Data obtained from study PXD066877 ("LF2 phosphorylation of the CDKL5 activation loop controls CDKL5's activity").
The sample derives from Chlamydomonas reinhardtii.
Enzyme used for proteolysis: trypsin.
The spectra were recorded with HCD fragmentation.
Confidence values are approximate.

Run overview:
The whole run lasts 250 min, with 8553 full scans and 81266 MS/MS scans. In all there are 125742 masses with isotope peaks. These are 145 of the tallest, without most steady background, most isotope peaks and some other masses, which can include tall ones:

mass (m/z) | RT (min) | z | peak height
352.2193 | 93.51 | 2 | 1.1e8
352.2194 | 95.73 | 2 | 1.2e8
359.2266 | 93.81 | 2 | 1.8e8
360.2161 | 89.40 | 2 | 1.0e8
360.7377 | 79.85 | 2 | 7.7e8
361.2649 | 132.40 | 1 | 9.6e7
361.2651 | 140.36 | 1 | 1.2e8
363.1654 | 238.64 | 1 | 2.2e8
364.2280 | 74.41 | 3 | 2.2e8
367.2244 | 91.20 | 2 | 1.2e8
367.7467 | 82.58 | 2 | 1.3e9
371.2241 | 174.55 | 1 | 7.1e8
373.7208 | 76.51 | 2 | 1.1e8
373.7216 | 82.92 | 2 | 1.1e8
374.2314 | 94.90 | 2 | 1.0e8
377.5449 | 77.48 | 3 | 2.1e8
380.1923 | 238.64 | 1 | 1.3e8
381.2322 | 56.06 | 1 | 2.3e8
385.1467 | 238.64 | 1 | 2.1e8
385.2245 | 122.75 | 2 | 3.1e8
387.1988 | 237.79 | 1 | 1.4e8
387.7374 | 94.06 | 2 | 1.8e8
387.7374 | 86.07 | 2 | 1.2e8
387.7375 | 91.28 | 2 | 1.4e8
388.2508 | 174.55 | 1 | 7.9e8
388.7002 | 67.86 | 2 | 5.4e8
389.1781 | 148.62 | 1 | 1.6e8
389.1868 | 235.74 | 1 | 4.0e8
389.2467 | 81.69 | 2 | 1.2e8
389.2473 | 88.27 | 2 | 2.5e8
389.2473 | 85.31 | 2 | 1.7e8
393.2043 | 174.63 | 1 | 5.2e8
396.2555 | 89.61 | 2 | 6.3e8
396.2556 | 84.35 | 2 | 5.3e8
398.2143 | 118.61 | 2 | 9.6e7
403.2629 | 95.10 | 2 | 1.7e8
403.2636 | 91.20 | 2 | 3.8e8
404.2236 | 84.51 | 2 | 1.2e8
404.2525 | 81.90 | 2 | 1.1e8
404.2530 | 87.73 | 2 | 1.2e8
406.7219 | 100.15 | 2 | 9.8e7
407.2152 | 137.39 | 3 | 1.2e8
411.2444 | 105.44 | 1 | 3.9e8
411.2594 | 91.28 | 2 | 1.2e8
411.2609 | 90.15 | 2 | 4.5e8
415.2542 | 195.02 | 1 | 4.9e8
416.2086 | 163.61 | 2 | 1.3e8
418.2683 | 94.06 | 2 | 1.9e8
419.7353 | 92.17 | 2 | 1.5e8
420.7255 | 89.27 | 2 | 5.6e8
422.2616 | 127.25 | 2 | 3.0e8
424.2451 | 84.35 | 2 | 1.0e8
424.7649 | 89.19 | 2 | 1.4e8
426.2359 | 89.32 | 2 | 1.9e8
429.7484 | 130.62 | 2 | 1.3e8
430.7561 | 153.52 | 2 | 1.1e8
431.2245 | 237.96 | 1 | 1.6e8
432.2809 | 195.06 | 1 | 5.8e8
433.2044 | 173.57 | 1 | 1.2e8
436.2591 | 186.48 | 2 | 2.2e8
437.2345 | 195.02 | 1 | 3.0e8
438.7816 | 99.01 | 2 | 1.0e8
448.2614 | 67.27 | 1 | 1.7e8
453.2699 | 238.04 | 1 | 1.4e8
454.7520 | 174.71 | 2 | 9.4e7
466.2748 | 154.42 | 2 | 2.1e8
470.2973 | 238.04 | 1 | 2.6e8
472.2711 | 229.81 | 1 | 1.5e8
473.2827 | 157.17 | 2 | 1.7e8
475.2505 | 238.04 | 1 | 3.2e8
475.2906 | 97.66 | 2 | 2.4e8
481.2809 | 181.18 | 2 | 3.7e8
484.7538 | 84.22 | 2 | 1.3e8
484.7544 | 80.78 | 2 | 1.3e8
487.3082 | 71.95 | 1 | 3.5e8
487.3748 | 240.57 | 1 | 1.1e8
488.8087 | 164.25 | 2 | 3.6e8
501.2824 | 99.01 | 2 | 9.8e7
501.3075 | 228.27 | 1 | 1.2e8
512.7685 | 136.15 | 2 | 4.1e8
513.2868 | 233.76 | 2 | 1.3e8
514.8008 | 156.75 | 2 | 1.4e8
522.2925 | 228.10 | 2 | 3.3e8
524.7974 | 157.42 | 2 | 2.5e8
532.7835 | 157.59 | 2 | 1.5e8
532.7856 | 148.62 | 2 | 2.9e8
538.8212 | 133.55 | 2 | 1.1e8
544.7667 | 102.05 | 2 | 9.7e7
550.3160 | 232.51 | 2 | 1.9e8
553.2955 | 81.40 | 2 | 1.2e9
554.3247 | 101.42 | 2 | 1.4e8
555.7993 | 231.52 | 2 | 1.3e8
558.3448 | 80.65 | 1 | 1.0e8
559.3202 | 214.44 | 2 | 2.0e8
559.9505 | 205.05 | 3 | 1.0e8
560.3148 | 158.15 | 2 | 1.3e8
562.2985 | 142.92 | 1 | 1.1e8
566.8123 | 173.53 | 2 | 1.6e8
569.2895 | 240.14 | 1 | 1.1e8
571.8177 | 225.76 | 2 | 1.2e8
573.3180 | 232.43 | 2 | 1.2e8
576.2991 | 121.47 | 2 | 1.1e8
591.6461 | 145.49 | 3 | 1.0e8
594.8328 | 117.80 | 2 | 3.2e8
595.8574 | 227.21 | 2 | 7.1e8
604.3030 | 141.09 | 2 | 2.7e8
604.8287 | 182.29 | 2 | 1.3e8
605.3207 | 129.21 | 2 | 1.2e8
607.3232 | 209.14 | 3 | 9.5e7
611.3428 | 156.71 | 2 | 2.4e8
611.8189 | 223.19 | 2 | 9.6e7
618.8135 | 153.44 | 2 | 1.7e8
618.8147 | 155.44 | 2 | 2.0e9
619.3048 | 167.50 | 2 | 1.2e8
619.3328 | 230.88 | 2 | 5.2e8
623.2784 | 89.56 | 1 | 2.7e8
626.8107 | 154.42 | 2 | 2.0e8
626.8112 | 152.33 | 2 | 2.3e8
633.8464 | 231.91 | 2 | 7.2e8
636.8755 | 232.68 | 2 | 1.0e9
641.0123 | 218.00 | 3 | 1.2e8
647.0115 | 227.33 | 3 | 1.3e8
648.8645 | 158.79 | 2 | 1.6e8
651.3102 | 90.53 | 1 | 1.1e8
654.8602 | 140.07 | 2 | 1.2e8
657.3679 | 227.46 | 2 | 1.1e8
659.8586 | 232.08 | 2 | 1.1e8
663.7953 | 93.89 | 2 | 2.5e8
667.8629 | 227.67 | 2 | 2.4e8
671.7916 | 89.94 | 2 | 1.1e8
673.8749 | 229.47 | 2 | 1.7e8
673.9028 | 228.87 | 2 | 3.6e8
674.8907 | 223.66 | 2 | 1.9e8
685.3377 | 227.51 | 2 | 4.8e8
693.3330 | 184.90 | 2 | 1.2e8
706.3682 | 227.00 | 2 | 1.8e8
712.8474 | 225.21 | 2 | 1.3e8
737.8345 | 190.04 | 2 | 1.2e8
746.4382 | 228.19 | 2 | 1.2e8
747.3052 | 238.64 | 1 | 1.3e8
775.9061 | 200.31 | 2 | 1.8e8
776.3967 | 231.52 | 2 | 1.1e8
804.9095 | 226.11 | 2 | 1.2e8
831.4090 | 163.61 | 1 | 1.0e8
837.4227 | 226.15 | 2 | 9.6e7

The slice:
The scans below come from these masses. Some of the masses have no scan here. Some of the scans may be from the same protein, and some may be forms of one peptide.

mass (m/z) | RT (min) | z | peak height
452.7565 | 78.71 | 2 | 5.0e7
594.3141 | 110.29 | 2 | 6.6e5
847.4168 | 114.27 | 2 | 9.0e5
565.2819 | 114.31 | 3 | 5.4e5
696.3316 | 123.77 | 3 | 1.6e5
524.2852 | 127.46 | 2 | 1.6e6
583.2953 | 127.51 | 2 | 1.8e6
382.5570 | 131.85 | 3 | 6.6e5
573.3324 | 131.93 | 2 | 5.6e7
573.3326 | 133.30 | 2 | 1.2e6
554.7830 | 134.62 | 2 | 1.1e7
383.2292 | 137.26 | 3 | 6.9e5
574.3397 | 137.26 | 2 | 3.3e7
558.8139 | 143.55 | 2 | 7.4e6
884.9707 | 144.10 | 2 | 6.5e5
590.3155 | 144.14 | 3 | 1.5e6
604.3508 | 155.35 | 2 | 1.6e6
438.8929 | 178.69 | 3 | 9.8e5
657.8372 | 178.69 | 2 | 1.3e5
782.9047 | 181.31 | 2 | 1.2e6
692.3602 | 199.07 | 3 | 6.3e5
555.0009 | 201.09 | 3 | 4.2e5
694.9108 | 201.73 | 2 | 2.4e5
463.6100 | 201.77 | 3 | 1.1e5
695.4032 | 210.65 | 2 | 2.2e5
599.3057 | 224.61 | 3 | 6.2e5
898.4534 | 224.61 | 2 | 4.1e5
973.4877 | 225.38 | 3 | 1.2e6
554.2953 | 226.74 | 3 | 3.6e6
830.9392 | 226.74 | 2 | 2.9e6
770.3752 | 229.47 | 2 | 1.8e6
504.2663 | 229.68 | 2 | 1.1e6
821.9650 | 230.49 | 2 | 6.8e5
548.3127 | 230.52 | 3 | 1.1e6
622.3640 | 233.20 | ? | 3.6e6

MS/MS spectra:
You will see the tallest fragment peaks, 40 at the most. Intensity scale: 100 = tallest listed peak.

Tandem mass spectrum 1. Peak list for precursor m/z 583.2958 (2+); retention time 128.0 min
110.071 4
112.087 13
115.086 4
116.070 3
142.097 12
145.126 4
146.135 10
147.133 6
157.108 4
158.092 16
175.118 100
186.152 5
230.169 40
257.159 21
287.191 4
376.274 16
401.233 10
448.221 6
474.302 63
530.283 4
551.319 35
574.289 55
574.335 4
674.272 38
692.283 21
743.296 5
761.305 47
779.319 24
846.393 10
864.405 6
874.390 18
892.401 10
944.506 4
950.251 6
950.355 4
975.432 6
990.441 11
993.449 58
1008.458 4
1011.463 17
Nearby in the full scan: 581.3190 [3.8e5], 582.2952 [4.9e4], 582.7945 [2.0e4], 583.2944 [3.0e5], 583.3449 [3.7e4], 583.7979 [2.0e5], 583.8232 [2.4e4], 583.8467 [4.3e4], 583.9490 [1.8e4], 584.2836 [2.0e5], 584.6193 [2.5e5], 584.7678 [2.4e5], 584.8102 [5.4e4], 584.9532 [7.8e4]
Top hit: unknown

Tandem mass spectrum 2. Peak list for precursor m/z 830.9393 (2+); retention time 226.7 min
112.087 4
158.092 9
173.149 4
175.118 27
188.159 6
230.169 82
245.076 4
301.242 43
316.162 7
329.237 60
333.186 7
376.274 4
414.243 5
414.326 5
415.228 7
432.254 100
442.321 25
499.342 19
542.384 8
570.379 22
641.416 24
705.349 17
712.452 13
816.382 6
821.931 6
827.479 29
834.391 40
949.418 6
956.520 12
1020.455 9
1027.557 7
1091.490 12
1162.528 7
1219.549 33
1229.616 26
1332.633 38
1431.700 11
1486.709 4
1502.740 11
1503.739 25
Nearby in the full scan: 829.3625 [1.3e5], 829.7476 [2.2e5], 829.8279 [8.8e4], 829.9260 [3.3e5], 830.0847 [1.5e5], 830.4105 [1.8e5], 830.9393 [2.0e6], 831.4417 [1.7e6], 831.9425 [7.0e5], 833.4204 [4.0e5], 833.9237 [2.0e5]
Top hit: [+229.1629]-VLGAAADEASDVGTR
Probability correct: 99%
From: Uncharacterized protein (CHLRE_03g181100v5, A0A2K3DXS8)
What each peak is:
m/z 432.254: y4
m/z 230.169: cleaved tag
m/z 329.237: b1
m/z 301.242: a1
m/z 834.391: y8
m/z 1332.633: y14
m/z 1219.549: y13
m/z 827.479: b7
m/z 175.118: y1
m/z 1229.616: b11
m/z 442.321: b2
m/z 641.416: b5
m/z 570.379: b4
m/z 499.342: b3
m/z 705.349: y7
m/z 712.452: b6
m/z 956.520: b8
m/z 1091.490: y11
m/z 1020.455: y10
m/z 158.092: y1-NH3
m/z 542.384: a4
m/z 1162.528: y12
m/z 316.162: y3-NH3
m/z 333.186: y3
m/z 415.228: y4-NH3
m/z 1027.557: b9
m/z 821.931: prec-H2O 2+
m/z 949.418: y9
m/z 816.382: y8-H2O
m/z 414.243: y4-H2O
m/z 414.326: a2
m/z 112.087: imm R-NH3
m/z 245.076: internal-DE

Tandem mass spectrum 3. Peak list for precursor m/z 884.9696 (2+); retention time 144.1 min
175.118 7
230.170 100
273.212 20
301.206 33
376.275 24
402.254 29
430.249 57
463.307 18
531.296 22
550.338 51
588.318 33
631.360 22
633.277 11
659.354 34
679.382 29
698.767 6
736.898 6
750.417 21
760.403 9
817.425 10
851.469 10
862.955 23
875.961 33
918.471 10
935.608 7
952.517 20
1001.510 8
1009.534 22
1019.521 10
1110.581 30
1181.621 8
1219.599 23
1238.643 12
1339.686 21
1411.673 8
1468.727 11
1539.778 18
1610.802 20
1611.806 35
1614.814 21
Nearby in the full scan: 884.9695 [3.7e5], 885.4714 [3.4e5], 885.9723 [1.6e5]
Top hit: [+229.1629]-AETGATGTTAESSK[+229.1629]
Probability correct: 99%
From: Uncharacterized protein (CHLRE_10g460100v5, A0A2K3DBU0)
What each peak is:
m/z 230.170: cleaved tag
m/z 430.249: b2
m/z 550.338: y3
m/z 659.354: b5
m/z 875.961: prec-H2O 2+
m/z 588.318: b4
m/z 301.206: b1
m/z 1110.581: y9
m/z 402.254: a2
m/z 679.382: y4
m/z 376.275: y1
m/z 1219.599: b11
m/z 1009.534: y8
m/z 531.296: b3
m/z 631.360: a5
m/z 1339.686: y12
m/z 750.417: y5
m/z 273.212: a1
m/z 952.517: y7
m/z 463.307: y2
m/z 1238.643: y11
m/z 1468.727: y13
m/z 918.471: b8
m/z 1019.521: b9
m/z 851.469: y6
m/z 817.425: b7
m/z 760.403: b6
m/z 1181.621: y10
m/z 1001.510: b9-H2O

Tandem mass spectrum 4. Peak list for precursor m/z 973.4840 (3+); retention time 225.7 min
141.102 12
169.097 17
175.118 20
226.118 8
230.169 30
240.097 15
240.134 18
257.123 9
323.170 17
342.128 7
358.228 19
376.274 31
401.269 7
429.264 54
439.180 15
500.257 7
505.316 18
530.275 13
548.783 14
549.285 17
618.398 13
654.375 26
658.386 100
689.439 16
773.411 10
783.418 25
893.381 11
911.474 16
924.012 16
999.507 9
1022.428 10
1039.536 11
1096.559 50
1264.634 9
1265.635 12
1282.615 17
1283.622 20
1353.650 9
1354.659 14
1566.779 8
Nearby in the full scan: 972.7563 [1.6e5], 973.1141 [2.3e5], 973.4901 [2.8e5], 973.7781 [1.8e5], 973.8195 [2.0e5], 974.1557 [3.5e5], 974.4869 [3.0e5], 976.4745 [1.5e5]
Top hit: [+229.1629]-GAAPQEQQQDAPAATEPPEDPLATTR
Probability correct: 99%
From: Uncharacterized protein (CHLRE_10g460100v5, A0A2K3DBU0)
What each peak is:
m/z 658.386: y6
m/z 429.264: b3
m/z 1096.559: y10
m/z 230.169: cleaved tag
m/z 654.375: b5
m/z 783.418: b6
m/z 175.118: y1
m/z 1283.622: b10 isotope
m/z 358.228: b2
m/z 240.134: internal-AAP
m/z 1282.615: b10
m/z 549.285: y10 2+ isotope
m/z 169.097: internal-AP
m/z 911.474: b7
m/z 439.180: internal-PPED
m/z 548.783: y10 2+
m/z 1354.659: b11 isotope
m/z 141.102: internal-AP-CO
m/z 1039.536: b8
m/z 773.411: y7
m/z 999.507: y9
m/z 257.123: internal-QQ
m/z 1353.650: b11
m/z 226.118: internal-PQ
m/z 342.128: internal-PED
m/z 500.257: y9 2+
m/z 401.269: a3

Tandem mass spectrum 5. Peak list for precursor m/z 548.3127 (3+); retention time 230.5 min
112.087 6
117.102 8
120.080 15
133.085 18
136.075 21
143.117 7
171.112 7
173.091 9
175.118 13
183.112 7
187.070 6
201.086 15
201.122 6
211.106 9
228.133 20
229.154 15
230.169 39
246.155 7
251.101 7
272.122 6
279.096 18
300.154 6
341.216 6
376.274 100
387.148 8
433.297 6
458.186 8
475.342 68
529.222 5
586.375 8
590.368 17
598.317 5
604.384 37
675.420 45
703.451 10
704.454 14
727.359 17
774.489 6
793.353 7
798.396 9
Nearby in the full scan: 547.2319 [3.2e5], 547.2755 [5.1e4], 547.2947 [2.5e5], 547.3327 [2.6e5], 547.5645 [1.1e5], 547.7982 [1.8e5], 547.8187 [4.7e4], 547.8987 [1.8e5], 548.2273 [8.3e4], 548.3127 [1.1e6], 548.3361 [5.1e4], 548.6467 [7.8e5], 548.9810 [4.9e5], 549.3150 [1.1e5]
Top hit: VQIADAEAAVAEVK[+229.1629]
Probability correct: 99%
From: Flagellar radial spoke protein 5 (RSP5, Q27YU7)
What each peak is:
m/z 376.274: y1
m/z 475.342: y2
m/z 675.420: y4
m/z 230.169: cleaved tag
m/z 604.384: y3
m/z 228.133: b2
m/z 727.359: b7
m/z 201.086: internal-AE
m/z 798.396: b8
m/z 211.106: b2-NH3
m/z 173.091: internal-AE-CO
m/z 387.148: internal-ADAE
m/z 586.375: y3-H2O
m/z 171.112: internal-AV
m/z 143.117: internal-AV-CO
m/z 187.070: internal-AD
m/z 300.154: internal-IAD
m/z 272.122: internal-AEA
m/z 774.489: y5
m/z 341.216: b3
m/z 598.317: b6

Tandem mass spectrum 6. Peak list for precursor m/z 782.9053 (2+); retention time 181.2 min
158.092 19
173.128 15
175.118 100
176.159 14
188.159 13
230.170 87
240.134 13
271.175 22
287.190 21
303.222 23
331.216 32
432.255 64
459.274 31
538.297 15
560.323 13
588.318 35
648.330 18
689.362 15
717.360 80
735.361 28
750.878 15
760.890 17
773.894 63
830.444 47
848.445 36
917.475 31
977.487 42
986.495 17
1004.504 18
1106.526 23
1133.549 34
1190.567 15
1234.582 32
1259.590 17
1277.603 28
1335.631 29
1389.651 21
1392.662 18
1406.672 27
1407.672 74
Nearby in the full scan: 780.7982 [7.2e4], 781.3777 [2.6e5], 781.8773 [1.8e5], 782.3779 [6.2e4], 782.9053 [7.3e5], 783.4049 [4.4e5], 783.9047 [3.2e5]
Top hit: [+229.1629]-TQEELSSEGSIR
Probability correct: 99%
From: Uncharacterized protein (CHLRE_03g181100v5, A0A2K3DXS8)
What each peak is:
m/z 175.118: y1
m/z 230.170: cleaved tag
m/z 717.360: b4
m/z 432.255: y4
m/z 773.894: prec-H2O 2+
m/z 830.444: b5
m/z 977.487: y9
m/z 848.445: y8
m/z 588.318: b3
m/z 1133.549: b8
m/z 1234.582: y11
m/z 331.216: b1
m/z 459.274: b2
m/z 917.475: b6
m/z 735.361: y7
m/z 1277.603: b10
m/z 303.222: a1
m/z 1106.526: y10
m/z 271.175: y2-NH3
m/z 158.092: y1-NH3
m/z 648.330: y6
m/z 1004.504: b7
m/z 986.495: b7-H2O
m/z 1259.590: b10-H2O
m/z 1190.567: b9
m/z 689.362: a4
m/z 560.323: a3

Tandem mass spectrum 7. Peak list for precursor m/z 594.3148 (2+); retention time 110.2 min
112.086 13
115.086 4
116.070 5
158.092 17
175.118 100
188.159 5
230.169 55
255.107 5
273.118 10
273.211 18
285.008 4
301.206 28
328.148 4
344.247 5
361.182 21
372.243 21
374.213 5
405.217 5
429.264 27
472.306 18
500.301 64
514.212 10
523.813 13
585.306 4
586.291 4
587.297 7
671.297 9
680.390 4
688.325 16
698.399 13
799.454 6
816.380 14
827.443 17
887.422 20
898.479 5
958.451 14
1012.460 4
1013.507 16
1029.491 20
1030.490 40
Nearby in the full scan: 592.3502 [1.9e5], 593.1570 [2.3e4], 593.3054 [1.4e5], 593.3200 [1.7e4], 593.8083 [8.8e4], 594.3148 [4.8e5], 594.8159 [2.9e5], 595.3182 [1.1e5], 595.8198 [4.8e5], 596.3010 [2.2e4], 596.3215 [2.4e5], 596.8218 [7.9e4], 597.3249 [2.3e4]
Top hit: [+229.1629]-AAGAPTEADR
Probability correct: 99%
From: Uncharacterized protein (CHLRE_10g460100v5, A0A2K3DBU0)
What each peak is:
m/z 175.118: y1
m/z 500.301: b4
m/z 230.169: cleaved tag
m/z 301.206: b1
m/z 429.264: b3
m/z 361.182: y3
m/z 372.243: b2
m/z 887.422: y9
m/z 273.211: a1
m/z 472.306: a4
m/z 158.092: y1-NH3
m/z 827.443: b7
m/z 1013.507: b9
m/z 688.325: y6
m/z 816.380: y8
m/z 698.399: b6
m/z 112.086: imm R-NH3
m/z 273.118: y2-NH3
m/z 514.212: internal-PTEAD
m/z 671.297: y6-NH3
m/z 344.247: a2
m/z 898.479: b8
m/z 585.306: prec-H2O 2+
m/z 680.390: b6-H2O
m/z 328.148: internal-PTE

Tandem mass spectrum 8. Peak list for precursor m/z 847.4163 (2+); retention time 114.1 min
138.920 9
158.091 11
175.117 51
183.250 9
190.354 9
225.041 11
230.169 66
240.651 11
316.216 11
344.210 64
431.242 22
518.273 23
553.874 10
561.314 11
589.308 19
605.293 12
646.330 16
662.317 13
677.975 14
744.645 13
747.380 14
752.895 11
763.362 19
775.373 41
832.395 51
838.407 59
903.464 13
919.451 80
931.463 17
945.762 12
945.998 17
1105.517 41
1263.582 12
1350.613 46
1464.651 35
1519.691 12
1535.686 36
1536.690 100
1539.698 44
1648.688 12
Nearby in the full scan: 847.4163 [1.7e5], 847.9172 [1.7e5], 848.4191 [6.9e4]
Top hit: [+229.1629]-NSSAGEGVTGGGGATSR
Probability correct: 99%
From: Uncharacterized protein (CHLRE_03g181100v5, A0A2K3DXS8)
What each peak is:
m/z 919.451: y11
m/z 230.169: cleaved tag
m/z 344.210: b1
m/z 838.407: prec-H2O 2+
m/z 832.395: b7
m/z 175.117: y1
m/z 1350.613: y16
m/z 1105.517: y13
m/z 775.373: b6
m/z 518.273: b3
m/z 431.242: b2
m/z 763.362: y9
m/z 589.308: b4
m/z 931.463: b8
m/z 646.330: b5
m/z 747.380: a6
m/z 662.317: y8
m/z 903.464: a8
m/z 1263.582: y15
m/z 605.293: y7
m/z 1519.691: b16
m/z 561.314: a4
m/z 158.091: y1-NH3
m/z 316.216: a1

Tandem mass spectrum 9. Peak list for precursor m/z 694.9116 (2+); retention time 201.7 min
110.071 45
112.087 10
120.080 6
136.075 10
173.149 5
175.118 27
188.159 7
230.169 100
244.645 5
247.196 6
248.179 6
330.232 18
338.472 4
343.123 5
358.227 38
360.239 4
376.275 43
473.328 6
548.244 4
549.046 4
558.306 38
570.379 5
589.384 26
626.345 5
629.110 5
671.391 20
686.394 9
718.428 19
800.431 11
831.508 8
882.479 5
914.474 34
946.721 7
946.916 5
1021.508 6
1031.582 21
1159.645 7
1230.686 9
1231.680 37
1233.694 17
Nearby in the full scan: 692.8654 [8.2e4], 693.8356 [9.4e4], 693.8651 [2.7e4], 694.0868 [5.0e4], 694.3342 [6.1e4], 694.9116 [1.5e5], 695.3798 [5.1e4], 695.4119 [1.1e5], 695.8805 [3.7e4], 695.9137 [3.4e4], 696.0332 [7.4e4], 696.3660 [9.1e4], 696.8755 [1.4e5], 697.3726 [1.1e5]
Top hit: [+229.1629]-QAELENVK[+229.1629]
Probability correct: 99%
From: Flagellar radial spoke protein 5 (RSP5, Q27YU7)
What each peak is:
m/z 230.169: cleaved tag
m/z 376.275: y1
m/z 558.306: b3
m/z 358.227: b1
m/z 914.474: b6
m/z 589.384: y3
m/z 1031.582: y7
m/z 671.391: b4
m/z 718.428: y4
m/z 330.232: a1
m/z 800.431: b5
m/z 686.394: prec-NH3 2+
m/z 831.508: y5

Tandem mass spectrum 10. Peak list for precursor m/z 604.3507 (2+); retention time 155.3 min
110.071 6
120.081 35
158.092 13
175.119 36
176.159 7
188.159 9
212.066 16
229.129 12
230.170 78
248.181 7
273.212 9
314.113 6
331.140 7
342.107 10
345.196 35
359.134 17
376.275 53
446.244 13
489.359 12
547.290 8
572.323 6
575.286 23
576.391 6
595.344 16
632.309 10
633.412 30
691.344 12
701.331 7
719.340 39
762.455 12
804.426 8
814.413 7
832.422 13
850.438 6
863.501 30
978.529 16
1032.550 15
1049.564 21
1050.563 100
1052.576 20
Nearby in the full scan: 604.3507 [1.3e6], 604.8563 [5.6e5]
Top hit: [+229.1629]-DTEGSIK[+229.1629]
Probability correct: 99%
From: CCT-theta (CHLRE_03g168450v5, A8IF08)
What each peak is:
m/z 230.170: cleaved tag
m/z 376.275: y1
m/z 719.340: b5
m/z 345.196: b1
m/z 633.412: y4
m/z 863.501: y6
m/z 575.286: b3
m/z 595.344: prec-H2O 2+
m/z 832.422: b6
m/z 446.244: b2
m/z 691.344: a5
m/z 762.455: y5
m/z 489.359: y2
m/z 632.309: b4
m/z 804.426: a6
m/z 547.290: a3
m/z 814.413: b6-H2O
m/z 701.331: b5-H2O
m/z 576.391: y3

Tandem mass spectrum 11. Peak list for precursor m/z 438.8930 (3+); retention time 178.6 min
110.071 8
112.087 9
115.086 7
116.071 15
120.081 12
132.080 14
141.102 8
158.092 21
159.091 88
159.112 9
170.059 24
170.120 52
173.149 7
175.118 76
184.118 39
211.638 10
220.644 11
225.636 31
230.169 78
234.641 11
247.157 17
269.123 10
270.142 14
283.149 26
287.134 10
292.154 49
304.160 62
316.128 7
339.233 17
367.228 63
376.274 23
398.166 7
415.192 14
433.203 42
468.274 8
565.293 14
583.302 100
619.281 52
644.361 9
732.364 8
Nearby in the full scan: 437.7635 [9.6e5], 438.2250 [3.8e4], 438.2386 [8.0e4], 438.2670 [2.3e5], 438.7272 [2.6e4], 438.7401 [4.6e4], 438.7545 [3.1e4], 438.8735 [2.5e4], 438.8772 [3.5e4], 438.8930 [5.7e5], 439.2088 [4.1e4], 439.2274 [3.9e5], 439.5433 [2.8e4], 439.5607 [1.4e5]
Top hit: [+229.1629]-HTDIWEER
Probability correct: 99%
From: Uncharacterized protein (CHLRE_03g181100v5, A0A2K3DXS8)
What each peak is:
m/z 583.302: b3
m/z 159.091: imm W
m/z 230.169: cleaved tag
m/z 175.118: y1
m/z 367.228: b1
m/z 304.160: y2
m/z 619.281: y4
m/z 292.154: b3 2+
m/z 433.203: y3
m/z 184.118: b1 2+
m/z 225.636: b2-H2O 2+
m/z 283.149: b3-H2O 2+
m/z 158.092: y1-NH3
m/z 339.233: a1
m/z 415.192: y3-H2O
m/z 565.293: b3-H2O
m/z 234.641: b2 2+
m/z 287.134: y2-NH3
m/z 112.087: imm R-NH3
m/z 468.274: b2
m/z 732.364: y5
m/z 110.071: imm H
m/z 316.128: internal-WE

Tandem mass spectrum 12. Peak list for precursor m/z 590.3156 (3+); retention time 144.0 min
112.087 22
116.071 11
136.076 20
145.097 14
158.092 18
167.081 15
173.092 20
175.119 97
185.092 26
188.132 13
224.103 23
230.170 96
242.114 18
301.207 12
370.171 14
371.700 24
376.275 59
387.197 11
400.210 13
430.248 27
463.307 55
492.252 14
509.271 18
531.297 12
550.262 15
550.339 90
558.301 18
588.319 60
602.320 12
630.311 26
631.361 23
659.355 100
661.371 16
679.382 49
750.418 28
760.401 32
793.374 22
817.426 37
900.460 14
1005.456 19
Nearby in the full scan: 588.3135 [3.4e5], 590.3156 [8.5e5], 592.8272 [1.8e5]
The same neutral mass as scan 3, at another charge and at about the same time. Shared peaks include that scan's b5, b6, b7, y1, y2, y3, y4 and y5.
Top hit: [+229.1629]-AETGATGTTAESSK[+229.1629]
Probability correct: 99%
From: Uncharacterized protein (CHLRE_10g460100v5, A0A2K3DBU0)
What each peak is:
m/z 659.355: b5
m/z 230.170: cleaved tag
m/z 550.339: y3
m/z 588.319: b4
m/z 376.275: y1
m/z 463.307: y2
m/z 679.382: y4
m/z 817.426: b7
m/z 760.401: b6
m/z 750.418: y5
m/z 430.248: b2
m/z 631.361: a5
m/z 173.092: internal-AT
m/z 661.371: y4-H2O
m/z 900.460: b8-H2O
m/z 145.097: internal-AT-CO
m/z 531.297: b3
m/z 301.207: b1

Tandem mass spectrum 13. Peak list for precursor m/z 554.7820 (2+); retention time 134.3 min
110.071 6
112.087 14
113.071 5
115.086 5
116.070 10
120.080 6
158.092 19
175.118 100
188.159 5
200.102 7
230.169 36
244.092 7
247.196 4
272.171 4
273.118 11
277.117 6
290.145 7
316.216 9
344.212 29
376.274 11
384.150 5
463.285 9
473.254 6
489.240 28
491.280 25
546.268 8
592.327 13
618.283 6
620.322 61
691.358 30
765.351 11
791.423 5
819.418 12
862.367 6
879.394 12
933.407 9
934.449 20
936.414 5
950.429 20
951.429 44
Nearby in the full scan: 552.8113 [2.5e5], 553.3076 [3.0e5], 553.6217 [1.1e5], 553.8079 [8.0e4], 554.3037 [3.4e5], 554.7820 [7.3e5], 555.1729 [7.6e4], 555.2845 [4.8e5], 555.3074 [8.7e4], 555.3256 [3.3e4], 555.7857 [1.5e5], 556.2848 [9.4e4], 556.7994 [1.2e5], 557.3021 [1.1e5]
Top hit: [+229.1629]-NFEAQDR
Probability correct: 99%
From: Serpin domain-containing protein (CHLRE_16g679550v5, A0A2K3CV60)
What each peak is:
m/z 175.118: y1
m/z 620.322: b3
m/z 230.169: cleaved tag
m/z 691.358: b4
m/z 344.212: b1
m/z 489.240: y4
m/z 491.280: b2
m/z 934.449: b6
m/z 158.092: y1-NH3
m/z 112.087: imm R-NH3
m/z 592.327: a3
m/z 819.418: b5
m/z 765.351: y6
m/z 273.118: y2-NH3
m/z 463.285: a2
m/z 316.216: a1
m/z 546.268: prec-NH3 2+
m/z 290.145: y2
m/z 244.092: internal-QD
m/z 200.102: internal-AQ
m/z 277.117: internal-FE
m/z 120.080: imm F
m/z 618.283: y5
m/z 791.423: a5

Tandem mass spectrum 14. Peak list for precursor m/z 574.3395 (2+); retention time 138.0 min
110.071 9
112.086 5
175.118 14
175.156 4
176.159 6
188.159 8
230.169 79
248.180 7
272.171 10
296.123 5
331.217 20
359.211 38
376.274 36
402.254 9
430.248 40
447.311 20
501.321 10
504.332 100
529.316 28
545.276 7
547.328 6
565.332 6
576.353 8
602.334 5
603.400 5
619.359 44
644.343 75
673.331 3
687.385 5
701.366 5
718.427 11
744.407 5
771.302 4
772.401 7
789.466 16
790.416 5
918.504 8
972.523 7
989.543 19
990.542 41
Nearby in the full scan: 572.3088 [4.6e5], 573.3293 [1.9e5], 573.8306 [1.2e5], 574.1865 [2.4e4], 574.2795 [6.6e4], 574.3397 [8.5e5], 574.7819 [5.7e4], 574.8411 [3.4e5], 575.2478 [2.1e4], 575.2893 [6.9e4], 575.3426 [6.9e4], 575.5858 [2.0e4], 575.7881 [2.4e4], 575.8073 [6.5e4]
Top hit: [+229.1629]-EAVN[+0.9840]GAK[+229.1629]
Probability correct: 99%
From: Serpin domain-containing protein (CHLRE_16g679550v5, A0A2K3CV60)
What each peak is:
m/z 504.332: y3
m/z 230.169: cleaved tag
m/z 644.343: b4
m/z 619.359: y4
m/z 430.248: b2
m/z 359.211: b1
m/z 376.274: y1
m/z 529.316: b3
m/z 331.217: a1
m/z 447.311: y2
m/z 789.466: y6
m/z 718.427: y5
m/z 501.321: a3
m/z 402.254: a2
m/z 772.401: b6
m/z 565.332: prec-H2O 2+
m/z 701.366: b5
m/z 602.334: y4-NH3
m/z 744.407: a6

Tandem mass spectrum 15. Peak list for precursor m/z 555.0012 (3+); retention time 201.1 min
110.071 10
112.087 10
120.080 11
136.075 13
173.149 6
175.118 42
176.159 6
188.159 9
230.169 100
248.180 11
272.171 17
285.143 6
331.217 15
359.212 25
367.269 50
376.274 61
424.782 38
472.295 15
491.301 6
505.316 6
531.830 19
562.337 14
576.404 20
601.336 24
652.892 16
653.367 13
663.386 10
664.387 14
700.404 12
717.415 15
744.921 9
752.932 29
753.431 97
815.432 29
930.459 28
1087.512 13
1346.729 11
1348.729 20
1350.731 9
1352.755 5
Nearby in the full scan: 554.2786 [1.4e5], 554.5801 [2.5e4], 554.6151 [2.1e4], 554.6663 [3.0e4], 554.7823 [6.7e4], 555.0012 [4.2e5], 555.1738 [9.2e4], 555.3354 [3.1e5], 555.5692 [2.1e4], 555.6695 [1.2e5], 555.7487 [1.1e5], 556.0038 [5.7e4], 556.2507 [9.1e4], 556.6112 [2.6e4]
Top hit: [+229.1629]-EIEVDDK[+229.1629]K[+229.1629]
Probability correct: 99%
From: GTP-binding protein YPTC5 (YPTC5, Q39573)
What each peak is:
m/z 230.169: cleaved tag
m/z 376.274: y1
m/z 367.269: y2 2+
m/z 424.782: y3 2+
m/z 815.432: b5
m/z 930.459: b6
m/z 359.212: b1
m/z 601.336: b3
m/z 531.830: y5 2+
m/z 652.892: y7 2+
m/z 331.217: a1
m/z 472.295: b2
m/z 700.404: b4

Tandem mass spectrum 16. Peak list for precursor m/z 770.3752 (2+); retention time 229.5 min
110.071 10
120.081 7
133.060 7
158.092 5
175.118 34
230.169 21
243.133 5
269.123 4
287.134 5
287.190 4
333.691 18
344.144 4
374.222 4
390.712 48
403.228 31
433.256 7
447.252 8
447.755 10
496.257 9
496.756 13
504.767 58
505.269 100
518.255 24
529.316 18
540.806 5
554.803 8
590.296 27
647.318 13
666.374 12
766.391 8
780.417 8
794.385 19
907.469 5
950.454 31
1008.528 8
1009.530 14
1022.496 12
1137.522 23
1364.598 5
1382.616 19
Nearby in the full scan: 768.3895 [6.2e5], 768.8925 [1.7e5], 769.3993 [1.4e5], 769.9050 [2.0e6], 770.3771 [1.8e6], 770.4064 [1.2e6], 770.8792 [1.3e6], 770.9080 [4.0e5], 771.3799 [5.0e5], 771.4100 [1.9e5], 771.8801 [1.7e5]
Top hit: [+229.1629]-GSTDGFLDDVER
Probability correct: 99%
From: CCT-theta (CHLRE_03g168450v5, A8IF08)
What each peak is:
m/z 175.118: y1
m/z 403.228: y3
m/z 950.454: y8
m/z 590.296: b4
m/z 518.255: y4
m/z 1137.522: b9
m/z 230.169: cleaved tag
m/z 794.385: b6
m/z 647.318: b5
m/z 1022.496: b8
m/z 766.391: a6
m/z 120.081: imm F
m/z 158.092: y1-NH3
m/z 287.134: y2-NH3
m/z 907.469: b7
m/z 344.144: internal-LDD
m/z 287.190: b1
m/z 374.222: b2

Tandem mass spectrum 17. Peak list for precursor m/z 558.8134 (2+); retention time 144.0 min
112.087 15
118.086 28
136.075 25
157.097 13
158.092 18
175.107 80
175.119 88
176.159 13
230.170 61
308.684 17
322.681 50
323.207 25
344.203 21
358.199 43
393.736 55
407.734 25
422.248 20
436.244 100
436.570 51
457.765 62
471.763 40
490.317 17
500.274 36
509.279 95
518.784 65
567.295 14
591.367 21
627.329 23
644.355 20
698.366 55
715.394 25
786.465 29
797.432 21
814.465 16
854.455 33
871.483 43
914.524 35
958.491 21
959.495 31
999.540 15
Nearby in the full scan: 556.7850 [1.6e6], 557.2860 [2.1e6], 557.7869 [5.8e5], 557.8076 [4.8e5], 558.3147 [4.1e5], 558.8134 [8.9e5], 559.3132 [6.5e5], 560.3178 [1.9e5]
Top hit: [+229.1629]-REEAVGAGV
Probability correct: 99%
From: Uncharacterized protein (CHLRE_10g460100v5, A0A2K3DBU0)
What each peak is:
m/z 436.244: b6 2+
m/z 175.107: y2
m/z 230.170: cleaved tag
m/z 698.366: b4-NH3
m/z 358.199: b4 2+
m/z 871.483: b6
m/z 471.763: b7 2+
m/z 500.274: b8 2+
m/z 854.455: b6-NH3
m/z 786.465: a5
m/z 118.086: y1
m/z 715.394: b4
m/z 407.734: b5 2+
m/z 627.329: b3-NH3
m/z 797.432: b5-NH3
m/z 644.355: b3
m/z 814.465: b5
m/z 999.540: b8
m/z 112.087: imm R-NH3
m/z 157.097: y2-H2O

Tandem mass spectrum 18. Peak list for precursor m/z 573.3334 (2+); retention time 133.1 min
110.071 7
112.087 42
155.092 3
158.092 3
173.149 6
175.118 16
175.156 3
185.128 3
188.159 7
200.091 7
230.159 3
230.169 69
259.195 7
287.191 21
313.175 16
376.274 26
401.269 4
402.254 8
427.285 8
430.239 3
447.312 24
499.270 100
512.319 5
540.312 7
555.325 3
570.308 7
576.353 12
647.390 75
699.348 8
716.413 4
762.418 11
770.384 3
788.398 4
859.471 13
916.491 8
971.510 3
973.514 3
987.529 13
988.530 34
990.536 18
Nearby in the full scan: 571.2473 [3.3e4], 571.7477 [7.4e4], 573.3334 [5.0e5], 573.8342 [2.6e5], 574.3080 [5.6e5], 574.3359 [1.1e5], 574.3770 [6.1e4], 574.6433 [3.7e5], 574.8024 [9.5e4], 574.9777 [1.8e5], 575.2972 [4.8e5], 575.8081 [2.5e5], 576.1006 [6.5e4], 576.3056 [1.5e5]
Top hit: [+229.1629]-GPDAEAK[+229.1629]
Probability correct: 99%
From: Flagellar radial spoke protein 5 (RSP5, Q27YU7)
What each peak is:
m/z 499.270: b3
m/z 647.390: y4
m/z 230.169: cleaved tag
m/z 376.274: y1
m/z 447.312: y2
m/z 287.191: b1
m/z 859.471: y6
m/z 576.353: y3
m/z 762.418: y5
m/z 699.348: b5
m/z 570.308: b4
m/z 259.195: a1
m/z 430.239: y6 2+
m/z 770.384: b6

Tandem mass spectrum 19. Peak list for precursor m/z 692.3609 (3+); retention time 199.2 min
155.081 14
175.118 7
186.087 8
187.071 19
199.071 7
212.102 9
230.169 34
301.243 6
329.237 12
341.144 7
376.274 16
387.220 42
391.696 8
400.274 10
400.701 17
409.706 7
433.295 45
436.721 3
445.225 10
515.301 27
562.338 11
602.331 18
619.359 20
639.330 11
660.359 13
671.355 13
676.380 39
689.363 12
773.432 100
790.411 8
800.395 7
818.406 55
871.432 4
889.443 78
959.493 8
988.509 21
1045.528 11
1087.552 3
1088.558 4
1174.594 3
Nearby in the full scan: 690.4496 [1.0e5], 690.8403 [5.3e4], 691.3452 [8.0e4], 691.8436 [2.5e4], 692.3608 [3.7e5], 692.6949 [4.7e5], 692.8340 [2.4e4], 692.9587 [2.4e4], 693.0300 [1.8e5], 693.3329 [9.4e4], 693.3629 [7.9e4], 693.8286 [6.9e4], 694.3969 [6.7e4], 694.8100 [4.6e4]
Top hit: [+229.1629]-VADSSEAVGAGEPGGEGK[+229.1629]
Probability correct: 99%
From: Uncharacterized protein (CHLRE_03g181100v5, A0A2K3DXS8)
What each peak is:
m/z 773.432: y6
m/z 889.443: b7
m/z 818.406: b6
m/z 433.295: y2
m/z 387.220: y6 2+
m/z 676.380: y5
m/z 230.169: cleaved tag
m/z 515.301: b3
m/z 988.509: b8
m/z 619.359: y4
m/z 187.071: internal-AD
m/z 602.331: b4
m/z 376.274: y1
m/z 155.081: internal-PG
m/z 671.355: b5-H2O
m/z 689.363: b5
m/z 329.237: b1
m/z 1045.528: b9
m/z 562.338: y3
m/z 400.274: b2
m/z 212.102: internal-PGG
m/z 959.493: y8
m/z 790.411: a6
m/z 186.087: internal-GAG
m/z 341.144: internal-GEPG
m/z 800.395: b6-H2O
m/z 301.243: a1
m/z 871.432: b7-H2O
m/z 1088.558: y10 isotope
m/z 1087.552: y10

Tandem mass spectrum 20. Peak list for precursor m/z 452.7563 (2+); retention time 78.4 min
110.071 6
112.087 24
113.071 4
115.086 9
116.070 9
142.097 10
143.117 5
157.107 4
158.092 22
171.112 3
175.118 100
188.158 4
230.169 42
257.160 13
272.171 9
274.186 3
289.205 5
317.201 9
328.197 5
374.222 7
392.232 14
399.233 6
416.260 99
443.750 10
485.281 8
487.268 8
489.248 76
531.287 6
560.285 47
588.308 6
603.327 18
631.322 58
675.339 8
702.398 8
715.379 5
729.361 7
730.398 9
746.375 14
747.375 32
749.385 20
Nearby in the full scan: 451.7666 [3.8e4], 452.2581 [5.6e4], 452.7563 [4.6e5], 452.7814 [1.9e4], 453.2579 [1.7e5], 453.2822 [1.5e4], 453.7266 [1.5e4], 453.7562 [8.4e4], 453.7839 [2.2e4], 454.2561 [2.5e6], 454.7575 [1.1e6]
Top hit: [+229.1629]-SGDAAVR
Probability correct: 65%
Lower-ranked matches: [+229.1629]-SDGAAVR (confidence 10%)
Two adjacent residues could be the other way round.
What each peak is, taking the likeliest candidate:
m/z 175.118: y1
m/z 416.260: y4
m/z 489.248: b3
m/z 631.322: b5
m/z 560.285: b4
m/z 230.169: cleaved tag
m/z 112.087: imm R-NH3
m/z 158.092: y1-NH3
m/z 603.327: a5
m/z 257.160: y2-NH3
m/z 443.750: prec-H2O 2+
m/z 317.201: b1
m/z 374.222: b2
m/z 531.287: y5
m/z 399.233: y4-NH3
m/z 588.308: y6
m/z 289.205: a1
m/z 143.117: internal-AV-CO
m/z 328.197: y3-NH3
m/z 157.107: y1-H2O
m/z 171.112: internal-AV
m/z 274.186: y2

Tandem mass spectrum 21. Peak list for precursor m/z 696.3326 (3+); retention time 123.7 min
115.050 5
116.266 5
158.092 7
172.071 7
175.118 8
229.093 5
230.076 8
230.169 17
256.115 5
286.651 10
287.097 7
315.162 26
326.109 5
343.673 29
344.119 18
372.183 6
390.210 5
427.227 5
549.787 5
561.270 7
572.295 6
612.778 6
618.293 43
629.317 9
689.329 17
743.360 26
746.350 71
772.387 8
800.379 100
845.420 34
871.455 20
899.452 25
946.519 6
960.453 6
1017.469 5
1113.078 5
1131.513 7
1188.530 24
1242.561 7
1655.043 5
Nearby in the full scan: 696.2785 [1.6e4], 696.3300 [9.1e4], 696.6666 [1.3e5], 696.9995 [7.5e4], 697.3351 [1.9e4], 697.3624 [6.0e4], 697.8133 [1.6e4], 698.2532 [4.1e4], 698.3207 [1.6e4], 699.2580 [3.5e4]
Top hit: [+229.1629]-GGGGGGGGGGVGGGGDVGAGGGGAGSR
Probability correct: 99%
From: Uncharacterized protein (CHLRE_10g460100v5, A0A2K3DBU0)
What each peak is:
m/z 800.379: b10
m/z 746.350: y10
m/z 618.293: y8
m/z 845.420: y11
m/z 743.360: b9
m/z 899.452: b11
m/z 1188.530: y16
m/z 871.455: a11
m/z 230.169: cleaved tag
m/z 689.329: y9
m/z 629.317: b7
m/z 230.076: internal-GGD
m/z 175.118: y1
m/z 772.387: a10
m/z 158.092: y1-NH3
m/z 172.071: internal-GGG
m/z 1242.561: b16
m/z 561.270: y7
m/z 1131.513: y15
m/z 287.097: internal-GGGD
m/z 572.295: b6
m/z 960.453: y12
m/z 1017.469: y13
m/z 115.050: internal-GG
m/z 390.210: y4
m/z 229.093: internal-GGGG

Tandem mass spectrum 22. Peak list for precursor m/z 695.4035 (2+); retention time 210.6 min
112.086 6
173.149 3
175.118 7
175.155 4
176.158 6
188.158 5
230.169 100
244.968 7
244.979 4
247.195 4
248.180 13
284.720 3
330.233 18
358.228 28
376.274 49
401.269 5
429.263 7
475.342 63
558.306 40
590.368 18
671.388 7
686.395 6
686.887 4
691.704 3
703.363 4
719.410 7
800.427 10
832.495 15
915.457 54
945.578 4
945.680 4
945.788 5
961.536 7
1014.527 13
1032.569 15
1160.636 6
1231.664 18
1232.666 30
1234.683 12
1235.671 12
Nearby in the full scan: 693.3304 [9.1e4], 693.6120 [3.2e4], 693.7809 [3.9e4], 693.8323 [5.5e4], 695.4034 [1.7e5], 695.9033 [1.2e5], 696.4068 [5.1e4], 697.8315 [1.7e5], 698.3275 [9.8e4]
Compared with scan 9, the neutral mass is about 0.98 Da heavier. Shared peaks include scan 9's b1, b3, b4, b5 and y1. Shifted by that mass: that scan's b6 to 915.457, y3 to 590.368, y4 to 719.410, y5 to 832.495, y7 to 1032.569.
Top hit: [+229.1629]-QAELEN[+0.9840]VK[+229.1629]
Probability correct: 99%
From: Flagellar radial spoke protein 5 (RSP5, Q27YU7)
What each peak is:
m/z 230.169: cleaved tag
m/z 475.342: y2
m/z 915.457: b6
m/z 376.274: y1
m/z 558.306: b3
m/z 358.228: b1
m/z 330.233: a1
m/z 590.368: y3
m/z 1032.569: y7
m/z 832.495: y5
m/z 1014.527: b7
m/z 800.427: b5
m/z 429.263: b2
m/z 719.410: y4
m/z 961.536: y6
m/z 671.388: b4
m/z 686.395: prec-H2O 2+
m/z 401.269: a2
m/z 686.887: prec-NH3 2+

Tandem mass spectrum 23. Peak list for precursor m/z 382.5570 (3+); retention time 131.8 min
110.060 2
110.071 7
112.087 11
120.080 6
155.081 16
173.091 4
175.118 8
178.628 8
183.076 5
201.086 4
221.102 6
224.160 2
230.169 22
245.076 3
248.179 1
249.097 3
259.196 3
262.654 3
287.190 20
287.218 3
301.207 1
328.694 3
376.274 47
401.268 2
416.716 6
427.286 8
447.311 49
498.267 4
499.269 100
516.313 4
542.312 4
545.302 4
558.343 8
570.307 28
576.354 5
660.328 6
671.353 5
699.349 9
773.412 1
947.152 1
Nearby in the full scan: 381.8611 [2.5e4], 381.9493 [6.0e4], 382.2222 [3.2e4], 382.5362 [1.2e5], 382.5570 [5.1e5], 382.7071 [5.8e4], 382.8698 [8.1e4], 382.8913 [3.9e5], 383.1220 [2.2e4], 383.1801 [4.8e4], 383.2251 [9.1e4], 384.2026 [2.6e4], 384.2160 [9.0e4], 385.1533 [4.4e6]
The same neutral mass as scan 18, in a different charge state. The peaks in common include that scan's b1, b3, b4, b5, y1, y2 and y3.
Top hit: [+229.1629]-GPDAEAK[+229.1629]
Probability correct: 95%
From: Flagellar radial spoke protein 5 (RSP5, Q27YU7)
What each peak is:
m/z 499.269: b3
m/z 447.311: y2
m/z 376.274: y1
m/z 570.307: b4
m/z 230.169: cleaved tag
m/z 287.190: b1
m/z 699.349: b5
m/z 558.343: y3-H2O
m/z 671.353: a5
m/z 576.354: y3
m/z 183.076: internal-AE-H2O
m/z 542.312: a4
m/z 201.086: internal-AE
m/z 173.091: internal-AE-CO
m/z 259.196: a1
m/z 224.160: y2 2+

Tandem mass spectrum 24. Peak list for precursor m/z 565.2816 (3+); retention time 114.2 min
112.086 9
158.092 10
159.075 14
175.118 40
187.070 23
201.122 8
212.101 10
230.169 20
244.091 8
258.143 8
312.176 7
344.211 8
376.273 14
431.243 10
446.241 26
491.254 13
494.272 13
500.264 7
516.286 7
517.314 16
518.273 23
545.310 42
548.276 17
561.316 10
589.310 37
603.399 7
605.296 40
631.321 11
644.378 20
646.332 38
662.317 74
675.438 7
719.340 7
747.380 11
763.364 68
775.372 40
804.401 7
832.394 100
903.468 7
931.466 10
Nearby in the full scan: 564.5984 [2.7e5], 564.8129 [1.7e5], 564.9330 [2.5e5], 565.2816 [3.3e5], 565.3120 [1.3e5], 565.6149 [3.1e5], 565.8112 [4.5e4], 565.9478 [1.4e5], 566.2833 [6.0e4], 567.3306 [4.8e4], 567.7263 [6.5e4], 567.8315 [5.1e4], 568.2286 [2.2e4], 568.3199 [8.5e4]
Same neutral mass as scan 8, at another charge and at about the same time. Recurring here: scan 8's b5, b6, b7, b8, y1, y7, y8 and y9.
Top hit: [+229.1629]-NSSAGEGVTGGGGATSR
Probability correct: 99%
From: Uncharacterized protein (CHLRE_03g181100v5, A0A2K3DXS8)
What each peak is:
m/z 832.394: b7
m/z 662.317: y8
m/z 763.364: y9
m/z 605.296: y7
m/z 175.118: y1
m/z 775.372: b6
m/z 646.332: b5
m/z 589.310: b4
m/z 187.070: internal-GE
m/z 518.273: b3
m/z 230.169: cleaved tag
m/z 548.276: y6
m/z 159.075: internal-SA
m/z 491.254: y5
m/z 747.380: a6
m/z 158.092: y1-NH3
m/z 561.316: a4
m/z 931.466: b8
m/z 431.243: b2
m/z 112.086: imm R-NH3
m/z 344.211: b1
m/z 244.091: internal-GEG
m/z 201.122: internal-VT
m/z 258.143: internal-GVT
m/z 804.401: a7
m/z 903.468: a8
m/z 500.264: b3-H2O

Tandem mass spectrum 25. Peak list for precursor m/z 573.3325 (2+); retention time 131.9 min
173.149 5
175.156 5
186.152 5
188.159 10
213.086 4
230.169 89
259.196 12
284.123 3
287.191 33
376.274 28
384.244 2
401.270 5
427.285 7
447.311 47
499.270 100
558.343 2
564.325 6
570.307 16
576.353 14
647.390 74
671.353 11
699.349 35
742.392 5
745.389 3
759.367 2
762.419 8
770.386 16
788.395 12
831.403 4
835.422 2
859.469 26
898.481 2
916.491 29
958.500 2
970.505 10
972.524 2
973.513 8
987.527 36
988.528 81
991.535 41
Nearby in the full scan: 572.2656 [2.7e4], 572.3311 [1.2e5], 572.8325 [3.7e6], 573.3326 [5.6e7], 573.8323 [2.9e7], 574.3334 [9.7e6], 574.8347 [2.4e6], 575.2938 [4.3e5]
Same neutral mass as scan 23, at another charge and at about the same time. Shared peaks include that scan's b1, b3, b4, b5, y1, y2 and y3.
Top hit: [+229.1629]-GPDAEAK[+229.1629]
Probability correct: 99%
From: Flagellar radial spoke protein 5 (RSP5, Q27YU7)
What each peak is:
m/z 499.270: b3
m/z 230.169: cleaved tag
m/z 647.390: y4
m/z 447.311: y2
m/z 699.349: b5
m/z 287.191: b1
m/z 376.274: y1
m/z 859.469: y6
m/z 770.386: b6
m/z 570.307: b4
m/z 576.353: y3
m/z 259.196: a1
m/z 671.353: a5
m/z 762.419: y5
m/z 564.325: prec-H2O 2+
m/z 742.392: a6
m/z 213.086: internal-PD
m/z 284.123: internal-PDA
m/z 745.389: y5-NH3
m/z 384.244: b2
m/z 558.343: y3-H2O

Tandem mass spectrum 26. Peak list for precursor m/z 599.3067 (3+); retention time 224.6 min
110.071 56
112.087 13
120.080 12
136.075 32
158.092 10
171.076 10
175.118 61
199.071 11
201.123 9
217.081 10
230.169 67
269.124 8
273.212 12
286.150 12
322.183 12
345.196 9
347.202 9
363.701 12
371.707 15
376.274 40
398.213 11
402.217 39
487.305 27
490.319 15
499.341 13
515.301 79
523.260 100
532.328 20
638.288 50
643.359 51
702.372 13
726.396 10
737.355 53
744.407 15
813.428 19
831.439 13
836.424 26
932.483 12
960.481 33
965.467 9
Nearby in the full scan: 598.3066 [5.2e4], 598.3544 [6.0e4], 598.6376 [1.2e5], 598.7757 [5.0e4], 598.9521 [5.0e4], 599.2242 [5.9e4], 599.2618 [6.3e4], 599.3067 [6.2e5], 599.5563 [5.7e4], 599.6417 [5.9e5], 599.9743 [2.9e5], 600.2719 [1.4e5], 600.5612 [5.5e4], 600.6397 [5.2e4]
Top hit: [+229.1629]-DGLQTSEVVDGYQR
Probability correct: 99%
From: CCT-theta (CHLRE_03g168450v5, A8IF08)
What each peak is:
m/z 523.260: y4
m/z 515.301: b3
m/z 230.169: cleaved tag
m/z 175.118: y1
m/z 737.355: y6
m/z 643.359: b4
m/z 638.288: y5
m/z 402.217: b2
m/z 960.481: b7
m/z 136.075: imm Y
m/z 487.305: a3
m/z 836.424: y7
m/z 813.428: b6-H2O
m/z 744.407: b5
m/z 112.087: imm R-NH3
m/z 831.439: b6
m/z 286.150: y2-NH3
m/z 932.483: a7
m/z 199.071: internal-SE-H2O
m/z 217.081: internal-SE
m/z 158.092: y1-NH3
m/z 726.396: b5-H2O
m/z 345.196: b1
m/z 965.467: y8

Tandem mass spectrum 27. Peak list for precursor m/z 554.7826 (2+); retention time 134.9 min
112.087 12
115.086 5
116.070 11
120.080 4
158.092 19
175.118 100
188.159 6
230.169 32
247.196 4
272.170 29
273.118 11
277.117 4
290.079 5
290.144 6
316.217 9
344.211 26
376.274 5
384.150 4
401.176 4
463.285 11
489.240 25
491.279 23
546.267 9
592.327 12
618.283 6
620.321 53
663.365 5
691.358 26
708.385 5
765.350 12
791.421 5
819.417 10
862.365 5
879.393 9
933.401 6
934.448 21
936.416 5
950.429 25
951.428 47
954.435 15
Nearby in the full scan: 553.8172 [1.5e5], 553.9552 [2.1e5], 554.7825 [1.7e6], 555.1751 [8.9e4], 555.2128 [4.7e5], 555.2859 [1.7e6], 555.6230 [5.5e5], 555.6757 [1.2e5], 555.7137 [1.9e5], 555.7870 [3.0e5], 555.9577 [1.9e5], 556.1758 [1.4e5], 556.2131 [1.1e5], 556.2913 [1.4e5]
The same precursor as scan 13. Recurring here: that scan's b4, b5, b6, y1, y2, y4, y5 and y6.
Top hit: [+229.1629]-NFEAQDR
Probability correct: 99%
From: Serpin domain-containing protein (CHLRE_16g679550v5, A0A2K3CV60)
What each peak is:
m/z 175.118: y1
m/z 620.321: b3
m/z 230.169: cleaved tag
m/z 691.358: b4
m/z 344.211: b1
m/z 489.240: y4
m/z 491.279: b2
m/z 934.448: b6
m/z 158.092: y1-NH3
m/z 765.350: y6
m/z 112.087: imm R-NH3
m/z 592.327: a3
m/z 273.118: y2-NH3
m/z 463.285: a2
m/z 819.417: b5
m/z 546.267: prec-NH3 2+
m/z 316.217: a1
m/z 290.144: y2
m/z 618.283: y5
m/z 663.365: a4
m/z 791.421: a5
m/z 277.117: internal-FE
m/z 401.176: y3-NH3
m/z 120.080: imm F

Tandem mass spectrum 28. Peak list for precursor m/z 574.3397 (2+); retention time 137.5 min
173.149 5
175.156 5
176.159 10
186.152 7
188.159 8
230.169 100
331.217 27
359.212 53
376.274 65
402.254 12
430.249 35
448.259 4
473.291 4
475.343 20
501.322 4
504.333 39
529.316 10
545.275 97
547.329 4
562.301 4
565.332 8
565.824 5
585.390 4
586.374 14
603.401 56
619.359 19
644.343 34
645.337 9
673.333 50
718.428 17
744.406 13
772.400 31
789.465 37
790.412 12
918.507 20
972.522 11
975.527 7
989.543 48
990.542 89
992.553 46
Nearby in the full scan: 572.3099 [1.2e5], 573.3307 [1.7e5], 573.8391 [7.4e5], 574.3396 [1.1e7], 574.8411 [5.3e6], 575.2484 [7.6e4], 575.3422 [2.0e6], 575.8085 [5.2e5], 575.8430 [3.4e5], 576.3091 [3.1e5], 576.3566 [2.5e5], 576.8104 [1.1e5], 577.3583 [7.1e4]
Same precursor as scan 14. Recurring here: scan 14's b3, b4, b6, y1, y3, y4, y5 and y6.
Top hit: [+229.1629]-EAVN[+0.9840]GAK[+229.1629]
Probability correct: 98%
From: Serpin domain-containing protein (CHLRE_16g679550v5, A0A2K3CV60)
What each peak is:
m/z 230.169: cleaved tag
m/z 376.274: y1
m/z 359.212: b1
m/z 504.333: y3
m/z 789.465: y6
m/z 430.249: b2
m/z 644.343: b4
m/z 772.400: b6
m/z 331.217: a1
m/z 619.359: y4
m/z 718.428: y5
m/z 744.406: a6
m/z 402.254: a2
m/z 529.316: b3
m/z 565.332: prec-H2O 2+
m/z 565.824: prec-NH3 2+
m/z 501.322: a3

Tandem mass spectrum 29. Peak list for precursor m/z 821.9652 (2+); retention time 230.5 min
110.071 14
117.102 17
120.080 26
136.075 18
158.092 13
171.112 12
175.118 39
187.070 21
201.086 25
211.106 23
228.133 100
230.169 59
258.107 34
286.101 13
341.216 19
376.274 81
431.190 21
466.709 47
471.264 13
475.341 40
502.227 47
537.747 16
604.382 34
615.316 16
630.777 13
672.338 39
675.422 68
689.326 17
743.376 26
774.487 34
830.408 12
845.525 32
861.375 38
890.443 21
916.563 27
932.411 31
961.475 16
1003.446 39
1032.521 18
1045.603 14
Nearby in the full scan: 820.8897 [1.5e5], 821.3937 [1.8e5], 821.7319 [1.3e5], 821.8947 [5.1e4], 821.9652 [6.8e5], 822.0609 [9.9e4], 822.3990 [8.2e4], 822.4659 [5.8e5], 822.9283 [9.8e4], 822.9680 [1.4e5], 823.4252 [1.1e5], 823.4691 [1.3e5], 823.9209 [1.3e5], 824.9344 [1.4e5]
The same neutral mass as scan 5, in a different charge state and at about the same time. Recurring here: that scan's b2, b3, y1, y2, y3, y4 and y5.
Top hit: VQIADAEAAVAEVK[+229.1629]
Probability correct: 99%
From: Flagellar radial spoke protein 5 (RSP5, Q27YU7)
What each peak is:
m/z 228.133: b2
m/z 376.274: y1
m/z 675.422: y4
m/z 230.169: cleaved tag
m/z 475.341: y2
m/z 258.107: internal-ADA
m/z 604.382: y3
m/z 774.487: y5
m/z 845.525: y6
m/z 916.563: y7
m/z 211.106: b2-NH3
m/z 341.216: b3
m/z 1045.603: y8

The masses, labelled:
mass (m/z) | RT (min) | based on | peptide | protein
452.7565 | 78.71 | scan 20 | [+229.1629]-SGDAAVR (uncertain) | -
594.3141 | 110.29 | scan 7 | [+229.1629]-AAGAPTEADR | Uncharacterized protein (A0A2K3DBU0)
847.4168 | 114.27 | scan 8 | [+229.1629]-NSSAGEGVTGGGGATSR | Uncharacterized protein (A0A2K3DXS8)
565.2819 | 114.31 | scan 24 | [+229.1629]-NSSAGEGVTGGGGATSR | Uncharacterized protein (A0A2K3DXS8)
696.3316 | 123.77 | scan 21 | [+229.1629]-GGGGGGGGGGVGGGGDVGAGGGGAGSR | Uncharacterized protein (A0A2K3DBU0)
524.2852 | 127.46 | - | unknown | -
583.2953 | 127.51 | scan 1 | unknown | -
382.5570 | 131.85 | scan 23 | [+229.1629]-GPDAEAK[+229.1629] | RSP5
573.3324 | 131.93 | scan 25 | [+229.1629]-GPDAEAK[+229.1629] | RSP5
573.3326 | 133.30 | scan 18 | [+229.1629]-GPDAEAK[+229.1629] | RSP5
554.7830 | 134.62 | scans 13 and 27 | [+229.1629]-NFEAQDR | Serpin domain-containing protein (A0A2K3CV60)
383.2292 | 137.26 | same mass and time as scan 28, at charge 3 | [+229.1629]-EAVN[+0.9840]GAK[+229.1629] | Serpin domain-containing protein (A0A2K3CV60)
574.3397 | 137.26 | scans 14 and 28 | [+229.1629]-EAVN[+0.9840]GAK[+229.1629] | Serpin domain-containing protein (A0A2K3CV60)
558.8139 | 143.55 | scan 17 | [+229.1629]-REEAVGAGV | Uncharacterized protein (A0A2K3DBU0)
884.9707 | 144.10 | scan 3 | [+229.1629]-AETGATGTTAESSK[+229.1629] | Uncharacterized protein (A0A2K3DBU0)
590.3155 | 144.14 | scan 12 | [+229.1629]-AETGATGTTAESSK[+229.1629] | Uncharacterized protein (A0A2K3DBU0)
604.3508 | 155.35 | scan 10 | [+229.1629]-DTEGSIK[+229.1629] | CCT-theta (A8IF08)
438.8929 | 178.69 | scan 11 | [+229.1629]-HTDIWEER | Uncharacterized protein (A0A2K3DXS8)
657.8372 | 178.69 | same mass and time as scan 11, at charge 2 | [+229.1629]-HTDIWEER | Uncharacterized protein (A0A2K3DXS8)
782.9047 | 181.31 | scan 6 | [+229.1629]-TQEELSSEGSIR | Uncharacterized protein (A0A2K3DXS8)
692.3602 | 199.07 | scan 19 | [+229.1629]-VADSSEAVGAGEPGGEGK[+229.1629] | Uncharacterized protein (A0A2K3DXS8)
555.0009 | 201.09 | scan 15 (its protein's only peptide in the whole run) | [+229.1629]-EIEVDDK[+229.1629]K[+229.1629] | YPTC5 (rests on one peptide)
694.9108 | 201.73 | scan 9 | [+229.1629]-QAELENVK[+229.1629] | RSP5
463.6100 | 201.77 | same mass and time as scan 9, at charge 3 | [+229.1629]-QAELENVK[+229.1629] | RSP5
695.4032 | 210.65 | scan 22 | [+229.1629]-QAELEN[+0.9840]VK[+229.1629] | RSP5
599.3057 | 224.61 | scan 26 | [+229.1629]-DGLQTSEVVDGYQR | CCT-theta (A8IF08)
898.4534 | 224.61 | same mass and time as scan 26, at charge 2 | [+229.1629]-DGLQTSEVVDGYQR | CCT-theta (A8IF08)
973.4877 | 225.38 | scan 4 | [+229.1629]-GAAPQEQQQDAPAATEPPEDPLATTR | Uncharacterized protein (A0A2K3DBU0)
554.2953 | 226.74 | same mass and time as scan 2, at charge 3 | [+229.1629]-VLGAAADEASDVGTR | Uncharacterized protein (A0A2K3DXS8)
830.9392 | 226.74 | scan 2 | [+229.1629]-VLGAAADEASDVGTR | Uncharacterized protein (A0A2K3DXS8)
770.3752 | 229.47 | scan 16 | [+229.1629]-GSTDGFLDDVER | CCT-theta (A8IF08)
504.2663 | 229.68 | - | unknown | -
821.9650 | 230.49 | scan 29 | VQIADAEAAVAEVK[+229.1629] | RSP5
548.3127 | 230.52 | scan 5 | VQIADAEAAVAEVK[+229.1629] | RSP5
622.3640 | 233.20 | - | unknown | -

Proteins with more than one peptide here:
- Scans 2, 6, 8, 11, 19 and 24: 5 peptides of Uncharacterized protein (CHLRE_03g181100v5, A0A2K3DXS8). These scans cover residues 129-161, 384-395, 438-445 and 451-467 of its 896 residues.
- Scans 3, 4, 7, 12, 17 and 21: 5 peptides of Uncharacterized protein (CHLRE_10g460100v5, A0A2K3DBU0). These scans cover residues 30-39, 69-94, 1454-1480, 1805-1818 and 2198-2206 of its 2206 residues.
- Scans 5, 9, 18, 22, 23, 25 and 29: 3 peptides of Flagellar radial spoke protein 5 (RSP5, Q27YU7). These scans cover residues 122-150 of its 527 residues.
- Scans 10, 16 and 26: 3 peptides of CCT-theta (CHLRE_03g168450v5, A8IF08). These scans cover residues 119-132, 227-233 and 380-391 of its 544 residues.
- Scans 13, 14, 27 and 28: 2 peptides of Serpin domain-containing protein (CHLRE_16g679550v5, A0A2K3CV60). These scans cover residues 145-151 and 218-224 of its 332 residues.